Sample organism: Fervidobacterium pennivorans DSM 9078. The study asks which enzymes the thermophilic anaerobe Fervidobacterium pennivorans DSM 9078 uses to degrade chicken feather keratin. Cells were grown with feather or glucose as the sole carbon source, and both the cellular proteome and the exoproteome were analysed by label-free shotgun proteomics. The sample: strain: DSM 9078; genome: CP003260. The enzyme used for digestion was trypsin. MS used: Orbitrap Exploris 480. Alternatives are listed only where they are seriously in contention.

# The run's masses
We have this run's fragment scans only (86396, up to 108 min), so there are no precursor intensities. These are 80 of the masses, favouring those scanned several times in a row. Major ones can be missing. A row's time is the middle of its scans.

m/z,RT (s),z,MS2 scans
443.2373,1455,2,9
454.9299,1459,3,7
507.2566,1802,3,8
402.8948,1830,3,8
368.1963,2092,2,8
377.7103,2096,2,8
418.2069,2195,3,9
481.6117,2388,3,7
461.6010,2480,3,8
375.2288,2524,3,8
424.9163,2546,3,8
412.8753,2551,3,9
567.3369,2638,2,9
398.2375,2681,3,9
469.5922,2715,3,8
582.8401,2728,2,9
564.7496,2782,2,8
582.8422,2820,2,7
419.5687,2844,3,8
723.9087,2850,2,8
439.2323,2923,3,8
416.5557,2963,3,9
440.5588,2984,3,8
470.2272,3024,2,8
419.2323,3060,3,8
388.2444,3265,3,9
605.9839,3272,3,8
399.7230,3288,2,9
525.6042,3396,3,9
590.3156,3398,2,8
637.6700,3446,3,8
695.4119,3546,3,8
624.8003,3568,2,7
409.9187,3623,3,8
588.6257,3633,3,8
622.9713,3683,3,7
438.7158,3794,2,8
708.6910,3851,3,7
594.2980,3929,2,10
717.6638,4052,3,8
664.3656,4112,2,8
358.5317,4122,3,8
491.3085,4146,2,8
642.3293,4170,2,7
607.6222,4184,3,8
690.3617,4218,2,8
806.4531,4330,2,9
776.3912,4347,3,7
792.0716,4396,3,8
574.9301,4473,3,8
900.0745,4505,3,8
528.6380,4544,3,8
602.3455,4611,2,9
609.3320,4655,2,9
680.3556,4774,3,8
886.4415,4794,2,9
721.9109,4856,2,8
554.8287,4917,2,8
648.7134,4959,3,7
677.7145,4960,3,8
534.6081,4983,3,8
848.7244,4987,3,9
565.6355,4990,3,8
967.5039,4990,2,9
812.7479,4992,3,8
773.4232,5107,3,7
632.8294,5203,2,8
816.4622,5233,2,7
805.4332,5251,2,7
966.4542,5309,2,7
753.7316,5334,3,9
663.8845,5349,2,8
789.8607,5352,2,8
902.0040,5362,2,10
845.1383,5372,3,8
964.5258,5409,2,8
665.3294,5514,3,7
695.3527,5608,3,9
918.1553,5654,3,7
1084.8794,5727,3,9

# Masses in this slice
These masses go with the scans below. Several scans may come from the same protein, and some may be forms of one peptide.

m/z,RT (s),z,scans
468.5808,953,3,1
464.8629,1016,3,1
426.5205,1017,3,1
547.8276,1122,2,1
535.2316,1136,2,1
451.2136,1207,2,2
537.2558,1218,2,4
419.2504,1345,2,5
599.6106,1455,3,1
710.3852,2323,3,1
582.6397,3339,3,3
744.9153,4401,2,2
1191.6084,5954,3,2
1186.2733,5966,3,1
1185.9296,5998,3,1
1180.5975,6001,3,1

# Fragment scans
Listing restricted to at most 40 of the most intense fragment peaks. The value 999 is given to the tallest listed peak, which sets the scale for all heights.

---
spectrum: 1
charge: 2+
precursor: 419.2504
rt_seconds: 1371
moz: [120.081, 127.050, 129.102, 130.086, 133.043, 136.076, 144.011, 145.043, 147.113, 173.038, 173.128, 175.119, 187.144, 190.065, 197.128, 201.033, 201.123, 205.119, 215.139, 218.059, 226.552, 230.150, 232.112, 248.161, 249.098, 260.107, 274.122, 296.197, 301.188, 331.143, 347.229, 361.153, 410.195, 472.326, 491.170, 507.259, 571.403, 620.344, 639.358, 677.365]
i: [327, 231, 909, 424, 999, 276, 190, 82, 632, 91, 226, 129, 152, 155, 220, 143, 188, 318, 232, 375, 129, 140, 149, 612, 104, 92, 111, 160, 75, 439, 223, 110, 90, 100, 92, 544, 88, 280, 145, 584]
Likeliest peptide: EHVLLAR
ID confidence: likely, 75%
Also possible: n/a
Source protein: Elongation factor Tu (tuf, H9UD99), if the peptide is right
Matched peaks: 175.12: y(1), 249.10: b(2)-H2O, 472.33: y(4), 571.40: y(5)
Likely co-fragmented peptide: C(cam)GLC(cam)VTK, charge 2, m/z 419.20; its peaks: 147.11: y(1), 218.06: b(2), 248.16: y(2), 331.14: b(3), 347.23: y(3), 491.17: b(4), 507.26: y(4), 620.34: y(5), 677.37: y(6)

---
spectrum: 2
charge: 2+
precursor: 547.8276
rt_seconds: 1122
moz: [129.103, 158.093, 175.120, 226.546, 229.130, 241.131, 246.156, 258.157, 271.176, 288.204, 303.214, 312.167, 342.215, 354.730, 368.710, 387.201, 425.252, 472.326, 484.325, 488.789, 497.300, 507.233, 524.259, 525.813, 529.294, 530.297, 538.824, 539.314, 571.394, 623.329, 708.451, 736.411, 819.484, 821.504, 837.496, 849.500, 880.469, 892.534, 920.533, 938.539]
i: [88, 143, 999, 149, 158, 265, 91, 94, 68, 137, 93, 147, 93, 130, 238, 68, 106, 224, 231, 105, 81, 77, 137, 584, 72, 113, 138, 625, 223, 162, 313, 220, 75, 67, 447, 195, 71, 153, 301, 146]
Likeliest peptide: TREHVLLAR
ID confidence: confident, 99%
Also possible: n/a
Source protein: Elongation factor Tu (tuf, H9UD99)
Matched peaks: 175.12: y(1), 539.31: parent-NH3++, 837.50: y(7), 708.45: y(6), 920.53: b(8), 241.13: b(2)-NH3, 368.71: b(6)++, 472.33: y(4), 571.39: y(5), 736.41: b(6), 849.50: b(7), 623.33: b(5), 229.13: y(2)-NH3, 892.53: a(8), 312.17: b(5)++, 158.09: y(1)-NH3, 538.82: parent-H2O++, 524.26: b(4), 354.73: y(6)++, 425.25: b(7)++, 488.79: y(8)-NH3++, 258.16: b(2), 342.22: y(3)-NH3, 246.16: y(2), 497.30: y(8)++, 507.23: b(4)-NH3, 819.48: y(7)-H2O, 387.20: b(3), 821.50: a(7)

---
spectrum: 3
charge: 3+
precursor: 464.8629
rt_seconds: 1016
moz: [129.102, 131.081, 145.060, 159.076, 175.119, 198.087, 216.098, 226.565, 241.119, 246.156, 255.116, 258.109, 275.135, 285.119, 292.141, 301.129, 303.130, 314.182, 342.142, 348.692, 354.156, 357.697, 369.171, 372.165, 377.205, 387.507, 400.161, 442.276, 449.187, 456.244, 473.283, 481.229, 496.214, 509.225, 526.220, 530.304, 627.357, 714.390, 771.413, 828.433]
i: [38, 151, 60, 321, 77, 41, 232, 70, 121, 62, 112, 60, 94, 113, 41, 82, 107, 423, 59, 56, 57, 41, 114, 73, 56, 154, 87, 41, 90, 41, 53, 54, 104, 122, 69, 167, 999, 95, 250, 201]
Likeliest peptide: HYAHIDC(cam)PGHAD
ID confidence: confident, 99%
Also possible: n/a
Source protein: Elongation factor Tu (tuf, H9UD99)
Matched peaks: 509.23: b(4), 369.17: b(6)++, 255.12: b(4)++, 496.21: y(5), 449.19: b(7)++, 301.13: b(2), 372.17: b(3), 526.22: b(9)++, 342.14: y(3), 354.16: b(3)-H2O, 481.23: a(4)

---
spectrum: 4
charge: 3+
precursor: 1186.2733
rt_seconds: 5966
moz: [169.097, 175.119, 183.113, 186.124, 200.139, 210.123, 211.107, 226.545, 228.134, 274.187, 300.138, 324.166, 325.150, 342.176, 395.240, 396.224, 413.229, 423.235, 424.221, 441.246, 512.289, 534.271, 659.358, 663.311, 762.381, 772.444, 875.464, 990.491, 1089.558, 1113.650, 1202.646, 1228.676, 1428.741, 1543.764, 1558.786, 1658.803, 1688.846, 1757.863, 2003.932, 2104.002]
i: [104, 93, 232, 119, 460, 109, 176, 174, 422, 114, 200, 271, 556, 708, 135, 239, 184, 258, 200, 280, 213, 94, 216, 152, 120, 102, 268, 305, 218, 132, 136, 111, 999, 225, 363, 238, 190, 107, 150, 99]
Likeliest peptide: QVNVPAMIVFINKVDMVDDPELVDLVEMEVR
ID confidence: confident, 99%
Also possible: n/a
Source protein: Elongation factor Tu (tuf, H9UD99)
Matched peaks: 1428.74: y(12), 342.18: b(3), 325.15: b(3)-NH3, 200.14: a(2), 228.13: b(2), 1558.79: y(27)++, 990.49: y(8), 441.25: b(4), 324.17: b(3)-H2O, 875.46: y(7), 423.24: b(4)-H2O, 1658.80: y(14), 1543.76: y(13), 1089.56: y(9), 659.36: internal PAMIVF, 512.29: internal PAMIV, 300.14: internal PAM, 424.22: b(4)-NH3, 211.11: b(2)-NH3, 663.31: y(5), 2003.93: y(17), 1202.65: y(10), 762.38: y(6), 274.19: y(2), 210.12: b(2)-H2O, 1757.86: y(15), 169.10: internal PA, 534.27: y(4), 175.12: y(1)

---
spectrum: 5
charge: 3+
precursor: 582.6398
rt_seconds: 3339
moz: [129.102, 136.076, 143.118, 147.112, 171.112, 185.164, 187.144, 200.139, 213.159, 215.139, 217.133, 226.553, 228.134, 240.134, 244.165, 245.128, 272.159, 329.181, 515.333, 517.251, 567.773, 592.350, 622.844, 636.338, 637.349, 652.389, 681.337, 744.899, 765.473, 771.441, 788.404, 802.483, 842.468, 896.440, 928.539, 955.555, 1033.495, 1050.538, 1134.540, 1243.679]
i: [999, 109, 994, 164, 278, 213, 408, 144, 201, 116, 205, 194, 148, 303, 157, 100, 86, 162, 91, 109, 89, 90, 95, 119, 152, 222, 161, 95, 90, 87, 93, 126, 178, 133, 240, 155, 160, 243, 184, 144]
Likeliest peptide: GITINITHVEYQTEK
ID confidence: confident, 99%
Also possible: n/a
Source protein: Elongation factor Tu (tuf, H9UD99)
Matched peaks: 129.10: y(1)-H2O, 143.12: a(2), 171.11: b(2), 1134.54: y(9), 147.11: y(1), 329.18: internal TIN, 681.34: y(11)++, 1033.50: y(8), 244.17: a(3), 896.44: y(7), 136.08: immonium Y, 517.25: y(8)++, 788.40: y(13)++, 567.77: y(9)++, 272.16: b(3)
Likely co-fragmented peptide: EKPFSEVYIHQLVR, charge 3, m/z 582.31; its peaks: 515.33: y(4), 652.39: y(5), 765.47: y(6), 928.54: y(7), 1243.68: y(10)

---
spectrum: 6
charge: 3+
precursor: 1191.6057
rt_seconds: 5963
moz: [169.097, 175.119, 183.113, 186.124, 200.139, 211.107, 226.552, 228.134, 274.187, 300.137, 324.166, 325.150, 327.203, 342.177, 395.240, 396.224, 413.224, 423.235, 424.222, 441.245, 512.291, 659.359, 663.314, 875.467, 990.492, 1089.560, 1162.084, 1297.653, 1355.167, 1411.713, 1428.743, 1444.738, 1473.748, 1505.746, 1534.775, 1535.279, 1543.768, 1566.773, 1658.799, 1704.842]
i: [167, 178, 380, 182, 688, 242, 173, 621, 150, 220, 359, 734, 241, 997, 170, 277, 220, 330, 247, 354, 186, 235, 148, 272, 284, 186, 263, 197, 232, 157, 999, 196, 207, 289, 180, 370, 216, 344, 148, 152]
Relative to scan 4, this peptide measures about 16.00 Da heavier. The peaks in common include that scan's y(2), y(5), y(7), y(8), y(9), y(12), y(13) and y(14). Moved by the same mass, divided by the ion's charge: that scan's y(27)++ to 1566.77.
Likeliest peptide: QVNVPAM(ox)IVFINKVDMVDDPELVDLVEMEVR
ID confidence: possible, 50%
Also possible: QVNVPAMIVFINKVDM(ox)VDDPELVDLVEMEVR (unlikely, 35%)
Source protein: Elongation factor Tu (tuf, H9UD99)
Matched peaks (top candidate): 1428.74: y(12), 342.18: b(3), 325.15: b(3)-NH3, 200.14: a(2), 228.13: b(2), 324.17: b(3)-H2O, 441.25: b(4), 1566.77: y(27)++, 423.24: b(4)-H2O, 990.49: y(8), 875.47: y(7), 424.22: b(4)-NH3, 211.11: b(2)-NH3, 1543.77: y(13), 1473.75: y(25)-H2O++, 1089.56: y(9), 175.12: y(1), 169.10: internal PA, 1411.71: y(12)-NH3, 274.19: y(2), 663.31: y(5), 1658.80: y(14)

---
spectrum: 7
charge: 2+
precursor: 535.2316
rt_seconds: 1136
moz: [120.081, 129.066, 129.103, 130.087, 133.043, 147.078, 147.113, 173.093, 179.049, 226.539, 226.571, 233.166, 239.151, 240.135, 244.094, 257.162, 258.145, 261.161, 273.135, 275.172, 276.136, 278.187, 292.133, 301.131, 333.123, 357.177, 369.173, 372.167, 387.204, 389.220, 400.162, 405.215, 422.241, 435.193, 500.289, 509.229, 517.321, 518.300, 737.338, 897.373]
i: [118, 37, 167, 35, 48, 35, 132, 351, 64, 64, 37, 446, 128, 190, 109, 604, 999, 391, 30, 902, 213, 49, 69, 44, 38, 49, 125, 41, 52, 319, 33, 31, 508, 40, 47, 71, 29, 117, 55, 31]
Relative to scan 3, this peptide measures about 323.12 Da lighter. Recurring here: scan 3's b(2), b(3), b(4) and b(6)++. Moved by the same mass: scan 3's y(5) to 173.09 (y(2) here).
Likeliest peptide: HYAHIDC(cam)PG
ID confidence: possible, 60%
Also possible: n/a
Source protein: Elongation factor Tu (tuf, H9UD99), if the peptide is right
Matched peaks: 173.09: y(2), 369.17: b(6)++, 509.23: b(4), 737.34: b(6), 133.04: immonium C(cam), 301.13: b(2), 372.17: b(3), 333.12: y(3), 897.37: b(7), 273.14: a(2)

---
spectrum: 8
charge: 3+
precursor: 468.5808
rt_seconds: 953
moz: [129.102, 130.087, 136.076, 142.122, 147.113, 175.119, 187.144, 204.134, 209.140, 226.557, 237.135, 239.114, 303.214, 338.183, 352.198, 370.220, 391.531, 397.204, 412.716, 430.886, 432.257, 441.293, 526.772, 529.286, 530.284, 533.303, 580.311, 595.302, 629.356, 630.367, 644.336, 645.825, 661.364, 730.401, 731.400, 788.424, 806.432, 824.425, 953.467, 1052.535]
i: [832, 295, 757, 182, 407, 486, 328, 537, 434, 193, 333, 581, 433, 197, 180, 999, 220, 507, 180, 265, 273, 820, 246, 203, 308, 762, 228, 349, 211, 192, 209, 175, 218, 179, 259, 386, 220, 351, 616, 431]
Likeliest peptide: ITHVEYQTEKR
ID confidence: confident, 99%
Also possible: n/a
Source protein: Elongation factor Tu (tuf, H9UD99)
Matched peaks: 533.30: y(4), 136.08: immonium Y, 953.47: y(7), 239.11: internal TH, 397.20: y(9)+++, 175.12: y(1), 209.14: internal HV-CO, 303.21: y(2), 1052.54: y(8), 824.43: y(6), 595.30: y(9)++, 237.14: internal HV, 187.14: a(2), 432.26: y(3), 430.89: y(10)+++, 526.77: y(8)++, 580.31: b(5), 661.36: y(5), 644.34: y(5)-NH3, 338.18: internal THV, 412.72: y(6)++, 352.20: b(3), 645.83: y(10)++

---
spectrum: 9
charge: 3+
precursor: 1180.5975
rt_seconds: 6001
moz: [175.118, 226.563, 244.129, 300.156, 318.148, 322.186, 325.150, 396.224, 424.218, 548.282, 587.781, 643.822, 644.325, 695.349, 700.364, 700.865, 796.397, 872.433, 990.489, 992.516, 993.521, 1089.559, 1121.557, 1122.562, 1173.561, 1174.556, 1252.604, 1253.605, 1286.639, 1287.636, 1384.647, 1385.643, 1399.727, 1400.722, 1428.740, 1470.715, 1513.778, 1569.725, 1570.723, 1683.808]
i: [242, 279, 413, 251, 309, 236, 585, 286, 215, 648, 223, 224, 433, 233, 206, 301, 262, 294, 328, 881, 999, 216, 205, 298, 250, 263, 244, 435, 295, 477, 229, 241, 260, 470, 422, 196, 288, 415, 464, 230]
Compared with scan 4, this peptide measures about 17.03 Da lighter. Shared peaks include that scan's y(1), y(8), y(9) and y(12). Moved by the same mass: that scan's b(3) to 325.15, b(4) to 424.22.
Likeliest peptide: (pyro)-QVNVPAMIVFINKVDMVDDPELVDLVEMEVR
ID confidence: possible, 60%
Also possible: n/a
Source protein: Elongation factor Tu (tuf, H9UD99), if the peptide is right
Matched peaks: 325.15: b(3), 1428.74: y(12), 990.49: y(8), 396.22: a(4), 175.12: y(1), 1089.56: y(9), 424.22: b(4)

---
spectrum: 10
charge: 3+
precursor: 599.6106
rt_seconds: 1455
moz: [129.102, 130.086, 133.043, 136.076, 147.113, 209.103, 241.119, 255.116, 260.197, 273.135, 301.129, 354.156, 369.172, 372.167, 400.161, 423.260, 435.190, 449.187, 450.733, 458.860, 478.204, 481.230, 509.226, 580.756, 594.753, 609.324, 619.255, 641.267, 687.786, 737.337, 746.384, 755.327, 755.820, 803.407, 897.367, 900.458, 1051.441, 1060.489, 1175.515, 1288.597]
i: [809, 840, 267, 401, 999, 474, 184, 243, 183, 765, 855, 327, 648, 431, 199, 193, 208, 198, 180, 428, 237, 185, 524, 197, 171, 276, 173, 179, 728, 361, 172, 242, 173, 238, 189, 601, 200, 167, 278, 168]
Against scan 3, the neutral mass is about 404.24 Da heavier. Recurring here: that scan's b(2), b(3), b(4), b(4)++, b(6)++ and b(7)++. Moved by the same mass: scan 3's y(3) to 746.38 (y(6) here), y(5) to 900.46 (y(8) here).
Likeliest peptide: HYAHIDC(cam)PGHADYIK
ID confidence: confident, 99%
Also possible: n/a
Source protein: Elongation factor Tu (tuf, H9UD99)
Matched peaks: 147.11: y(1), 301.13: b(2), 130.09: y(1)-NH3, 129.10: y(1)-H2O, 273.14: a(2), 687.79: b(12)++, 369.17: b(6)++, 900.46: y(8), 509.23: b(4), 209.10: internal AH, 372.17: b(3), 136.08: immonium Y, 737.34: b(6), 354.16: b(3)-H2O, 1175.52: y(10), 609.32: y(5), 133.04: immonium C(cam), 255.12: b(4)++, 803.41: y(7), 478.20: internal PGHAD, 1051.44: b(9), 449.19: b(7)++, 423.26: y(3), 897.37: b(7), 481.23: a(4), 260.20: y(2), 450.73: y(8)++, 641.27: internal PGHADY, 746.38: y(6), 594.75: b(10)++, 1288.60: y(11), 1060.49: y(9)

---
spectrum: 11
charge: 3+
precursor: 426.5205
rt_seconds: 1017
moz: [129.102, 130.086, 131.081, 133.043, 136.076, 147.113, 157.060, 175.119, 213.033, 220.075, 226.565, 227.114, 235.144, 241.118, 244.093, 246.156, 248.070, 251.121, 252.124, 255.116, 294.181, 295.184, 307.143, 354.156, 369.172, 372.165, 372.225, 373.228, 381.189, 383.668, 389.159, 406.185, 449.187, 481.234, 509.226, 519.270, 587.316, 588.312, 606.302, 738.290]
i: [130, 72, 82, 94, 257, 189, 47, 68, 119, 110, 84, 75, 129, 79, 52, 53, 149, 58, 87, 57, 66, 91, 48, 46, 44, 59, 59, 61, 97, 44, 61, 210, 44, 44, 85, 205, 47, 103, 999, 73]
Relative to scan 3, this peptide measures about 115.03 Da lighter. Shared peaks include scan 3's b(3), b(4), b(4)++, b(6)++ and b(7)++. Shifted by that mass: that scan's y(3) to 227.11 (y(2) here), y(5) to 381.19 (y(4) here).
Likeliest peptide: HYAHIDC(cam)PGHA
ID confidence: likely, 75%
Also possible: n/a
Source protein: Elongation factor Tu (tuf, H9UD99), if the peptide is right
Matched peaks: 136.08: immonium Y, 381.19: y(4), 133.04: immonium C(cam), 509.23: b(4), 227.11: y(2), 372.17: b(3), 255.12: b(4)++, 354.16: b(3)-H2O, 481.23: a(4), 449.19: b(7)++, 369.17: b(6)++

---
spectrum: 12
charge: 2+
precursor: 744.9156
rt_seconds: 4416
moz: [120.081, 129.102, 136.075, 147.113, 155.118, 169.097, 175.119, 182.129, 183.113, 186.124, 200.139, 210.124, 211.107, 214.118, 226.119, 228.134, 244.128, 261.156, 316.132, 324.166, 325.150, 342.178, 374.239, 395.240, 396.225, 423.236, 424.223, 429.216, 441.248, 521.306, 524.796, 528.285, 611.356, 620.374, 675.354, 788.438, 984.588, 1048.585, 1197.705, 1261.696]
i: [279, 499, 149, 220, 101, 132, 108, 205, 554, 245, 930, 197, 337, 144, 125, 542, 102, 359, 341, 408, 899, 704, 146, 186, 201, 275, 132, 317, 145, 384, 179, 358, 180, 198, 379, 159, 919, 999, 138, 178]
Against scan 4, the neutral mass is about 2067.98 Da lighter. Recurring here: that scan's b(2), b(3) and b(4). Moved by the same mass, divided by the ion's charge: that scan's y(27)++ to 524.80 (y(9)++ here).
Likeliest peptide: QVNVPAM(ox)IVFINK
ID confidence: confident, 99%
Also possible: n/a
Source protein: Elongation factor Tu (tuf, H9UD99)
Matched peaks: 1048.59: y(9), 200.14: a(2), 984.59: y(9)-CH4SO, 325.15: b(3)-NH3, 342.18: b(3), 228.13: b(2), 129.10: y(1)-H2O, 324.17: b(3)-H2O, 521.31: y(4), 675.35: internal PAM(ox)IVF, 261.16: y(2), 528.29: internal PAM(ox)IV, 316.13: internal PAM(ox), 211.11: b(2)-NH3, 429.22: internal PAM(ox)I, 120.08: immonium F, 423.24: b(4)-H2O, 186.12: internal VN-CO, 147.11: y(1), 620.37: y(5), 210.12: b(2)-H2O, 524.80: y(9)++, 1261.70: y(11), 374.24: y(3), 441.25: b(4), 214.12: internal VN, 1197.71: y(11)-CH4SO, 169.10: internal PA, 424.22: b(4)-NH3, 244.13: y(2)-NH3

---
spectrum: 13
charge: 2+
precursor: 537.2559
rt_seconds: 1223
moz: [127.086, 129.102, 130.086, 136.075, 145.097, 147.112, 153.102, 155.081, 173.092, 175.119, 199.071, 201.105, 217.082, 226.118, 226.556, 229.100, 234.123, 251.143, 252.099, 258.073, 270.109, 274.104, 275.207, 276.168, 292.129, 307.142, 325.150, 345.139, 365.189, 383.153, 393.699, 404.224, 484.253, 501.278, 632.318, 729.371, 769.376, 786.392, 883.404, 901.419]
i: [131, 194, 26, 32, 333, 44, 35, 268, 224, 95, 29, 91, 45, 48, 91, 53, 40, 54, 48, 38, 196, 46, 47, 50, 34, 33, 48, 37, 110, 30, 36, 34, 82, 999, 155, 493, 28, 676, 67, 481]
Likeliest peptide: ATDGPMPQTR
ID confidence: confident, 99%
Also possible: n/a
Source protein: Elongation factor Tu (tuf, H9UD99)
Matched peaks: 501.28: y(4), 786.39: y(7), 729.37: y(6), 901.42: y(8), 145.10: a(2), 155.08: b(2)-H2O, 173.09: b(2), 270.11: b(3)-H2O, 632.32: y(5), 365.19: y(6)++, 175.12: y(1), 201.11: internal PM-CO, 484.25: y(4)-NH3, 883.40: y(8)-H2O, 229.10: internal PM, 276.17: y(2), 226.12: internal PQ, 274.10: internal TDG, 217.08: internal TD, 345.14: b(4), 393.70: y(7)++, 404.22: y(3), 199.07: internal TD-H2O

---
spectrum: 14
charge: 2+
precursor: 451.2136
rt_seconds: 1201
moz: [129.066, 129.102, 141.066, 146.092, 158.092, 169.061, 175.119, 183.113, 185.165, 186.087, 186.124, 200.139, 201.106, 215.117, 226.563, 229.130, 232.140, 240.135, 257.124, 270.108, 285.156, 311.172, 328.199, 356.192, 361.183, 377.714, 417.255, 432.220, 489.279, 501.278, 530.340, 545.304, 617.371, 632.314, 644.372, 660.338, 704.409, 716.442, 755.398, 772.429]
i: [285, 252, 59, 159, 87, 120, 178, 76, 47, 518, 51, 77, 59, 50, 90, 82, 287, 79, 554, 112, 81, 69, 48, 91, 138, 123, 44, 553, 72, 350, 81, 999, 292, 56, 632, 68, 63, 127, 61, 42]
Compared with scan 13, the neutral mass is about 172.08 Da lighter. Recurring here: that scan's y(1), y(4) and y(5).
Likeliest peptide: DGPMPQTR
ID confidence: possible, 55%
Also possible: n/a
Source protein: Elongation factor Tu (tuf, H9UD99), if the peptide is right
Matched peaks: 501.28: y(4), 175.12: y(1), 270.11: b(3), 158.09: y(1)-NH3, 632.31: y(5)

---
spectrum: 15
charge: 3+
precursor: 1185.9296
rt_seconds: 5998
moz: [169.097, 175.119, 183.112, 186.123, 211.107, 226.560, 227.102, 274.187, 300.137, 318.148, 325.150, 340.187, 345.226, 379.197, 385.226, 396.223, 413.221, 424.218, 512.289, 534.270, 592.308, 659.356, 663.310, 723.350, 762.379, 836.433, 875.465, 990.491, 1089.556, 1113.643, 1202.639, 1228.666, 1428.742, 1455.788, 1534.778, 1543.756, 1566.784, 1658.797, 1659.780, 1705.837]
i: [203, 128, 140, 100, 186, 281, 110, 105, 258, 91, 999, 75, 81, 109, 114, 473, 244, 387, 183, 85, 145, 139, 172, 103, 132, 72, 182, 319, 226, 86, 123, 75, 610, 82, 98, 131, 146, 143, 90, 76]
Compared with scan 4, the neutral mass is about 1.03 Da lighter. The peaks in common include that scan's y(6), y(7), y(8), y(9), y(10), y(12), y(13) and y(14).
Likeliest peptide: (pyro)-QVNVPAMIVFINKVDM(ox)VDDPELVDLVEMEVR
ID confidence: confident, 99%
Also possible: n/a
Source protein: Elongation factor Tu (tuf, H9UD99)
Matched peaks: 325.15: b(3), 1428.74: y(12), 396.22: a(4), 424.22: b(4), 990.49: y(8), 300.14: internal PAM, 413.22: internal PAMI, 1089.56: y(9), 169.10: internal PA, 211.11: b(2), 512.29: internal PAMIV, 875.47: y(7), 663.31: y(5), 1566.78: y(27)++, 592.31: b(6), 1658.80: y(14), 183.11: a(2), 659.36: internal PAMIVF, 762.38: y(6), 1543.76: y(13), 175.12: y(1), 1202.64: y(10), 227.10: internal PE, 274.19: y(2), 723.35: b(7), 1534.78: y(27)-CH4SO++, 534.27: y(4), 340.19: internal PEL, 836.43: b(8)

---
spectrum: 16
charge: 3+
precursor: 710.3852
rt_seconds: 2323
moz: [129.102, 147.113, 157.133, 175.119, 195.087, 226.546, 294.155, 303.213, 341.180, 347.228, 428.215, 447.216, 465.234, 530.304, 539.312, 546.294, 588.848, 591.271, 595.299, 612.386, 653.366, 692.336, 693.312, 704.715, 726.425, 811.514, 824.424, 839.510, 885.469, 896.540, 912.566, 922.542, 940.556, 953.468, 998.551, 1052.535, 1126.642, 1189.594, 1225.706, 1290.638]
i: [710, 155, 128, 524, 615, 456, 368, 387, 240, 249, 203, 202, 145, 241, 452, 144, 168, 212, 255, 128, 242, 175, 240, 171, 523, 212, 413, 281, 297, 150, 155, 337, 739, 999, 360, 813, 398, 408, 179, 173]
Relative to scan 8, the neutral mass is about 725.41 Da heavier. Recurring here: scan 8's y(1), y(2), y(6), y(7), y(8) and y(9)++.
Likeliest peptide: ARGITINITHVEYQTEKR
ID confidence: confident, 99%
Also possible: n/a
Source protein: Elongation factor Tu (tuf, H9UD99)
Matched peaks: 953.47: y(7), 1052.54: y(8), 940.56: b(9), 175.12: y(1), 726.43: b(7), 539.31: b(10)++, 824.42: y(6), 1189.59: y(9), 303.21: y(2), 922.54: b(9)-H2O, 839.51: b(8), 595.30: y(9)++, 653.37: b(12)++, 530.30: b(10)-H2O++, 811.51: a(8), 1290.64: y(10), 704.72: parent-NH3+++, 588.85: b(11)++, 912.57: a(9), 612.39: b(6)

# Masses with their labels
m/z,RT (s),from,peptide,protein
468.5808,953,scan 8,ITHVEYQTEKR,tuf
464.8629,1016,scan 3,HYAHIDC(cam)PGHAD,tuf
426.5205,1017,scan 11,HYAHIDC(cam)PGHA (uncertain),"tuf, if the peptide is right"
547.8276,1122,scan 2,TREHVLLAR,tuf
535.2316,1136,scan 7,HYAHIDC(cam)PG (uncertain),"tuf, if the peptide is right"
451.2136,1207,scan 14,DGPMPQTR (uncertain),"tuf, if the peptide is right"
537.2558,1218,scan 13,ATDGPMPQTR,tuf
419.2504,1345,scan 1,EHVLLAR (uncertain),"tuf, if the peptide is right"
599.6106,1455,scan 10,HYAHIDC(cam)PGHADYIK,tuf
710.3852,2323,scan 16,ARGITINITHVEYQTEKR,tuf
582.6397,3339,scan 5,GITINITHVEYQTEK,tuf
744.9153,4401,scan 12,QVNVPAM(ox)IVFINK,tuf
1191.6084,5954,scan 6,QVNVPAM(ox)IVFINKVDMVDDPELVDLVEMEVR (site uncertain),tuf
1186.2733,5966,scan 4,QVNVPAMIVFINKVDMVDDPELVDLVEMEVR,tuf
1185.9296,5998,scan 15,(pyro)-QVNVPAMIVFINKVDM(ox)VDDPELVDLVEMEVR,tuf
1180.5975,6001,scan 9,(pyro)-QVNVPAMIVFINKVDMVDDPELVDLVEMEVR (uncertain),"tuf, if the peptide is right"

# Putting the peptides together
- Scans 2, 3, 4, 5, 6, 8, 10, 12, 13, 15 and 16: 9 peptides of Elongation factor Tu (tuf, H9UD99). These scans cover residues 58-90 and 108-155 of its 399 residues. Scans 1, 7, 9, 11 and 14 may belong here too.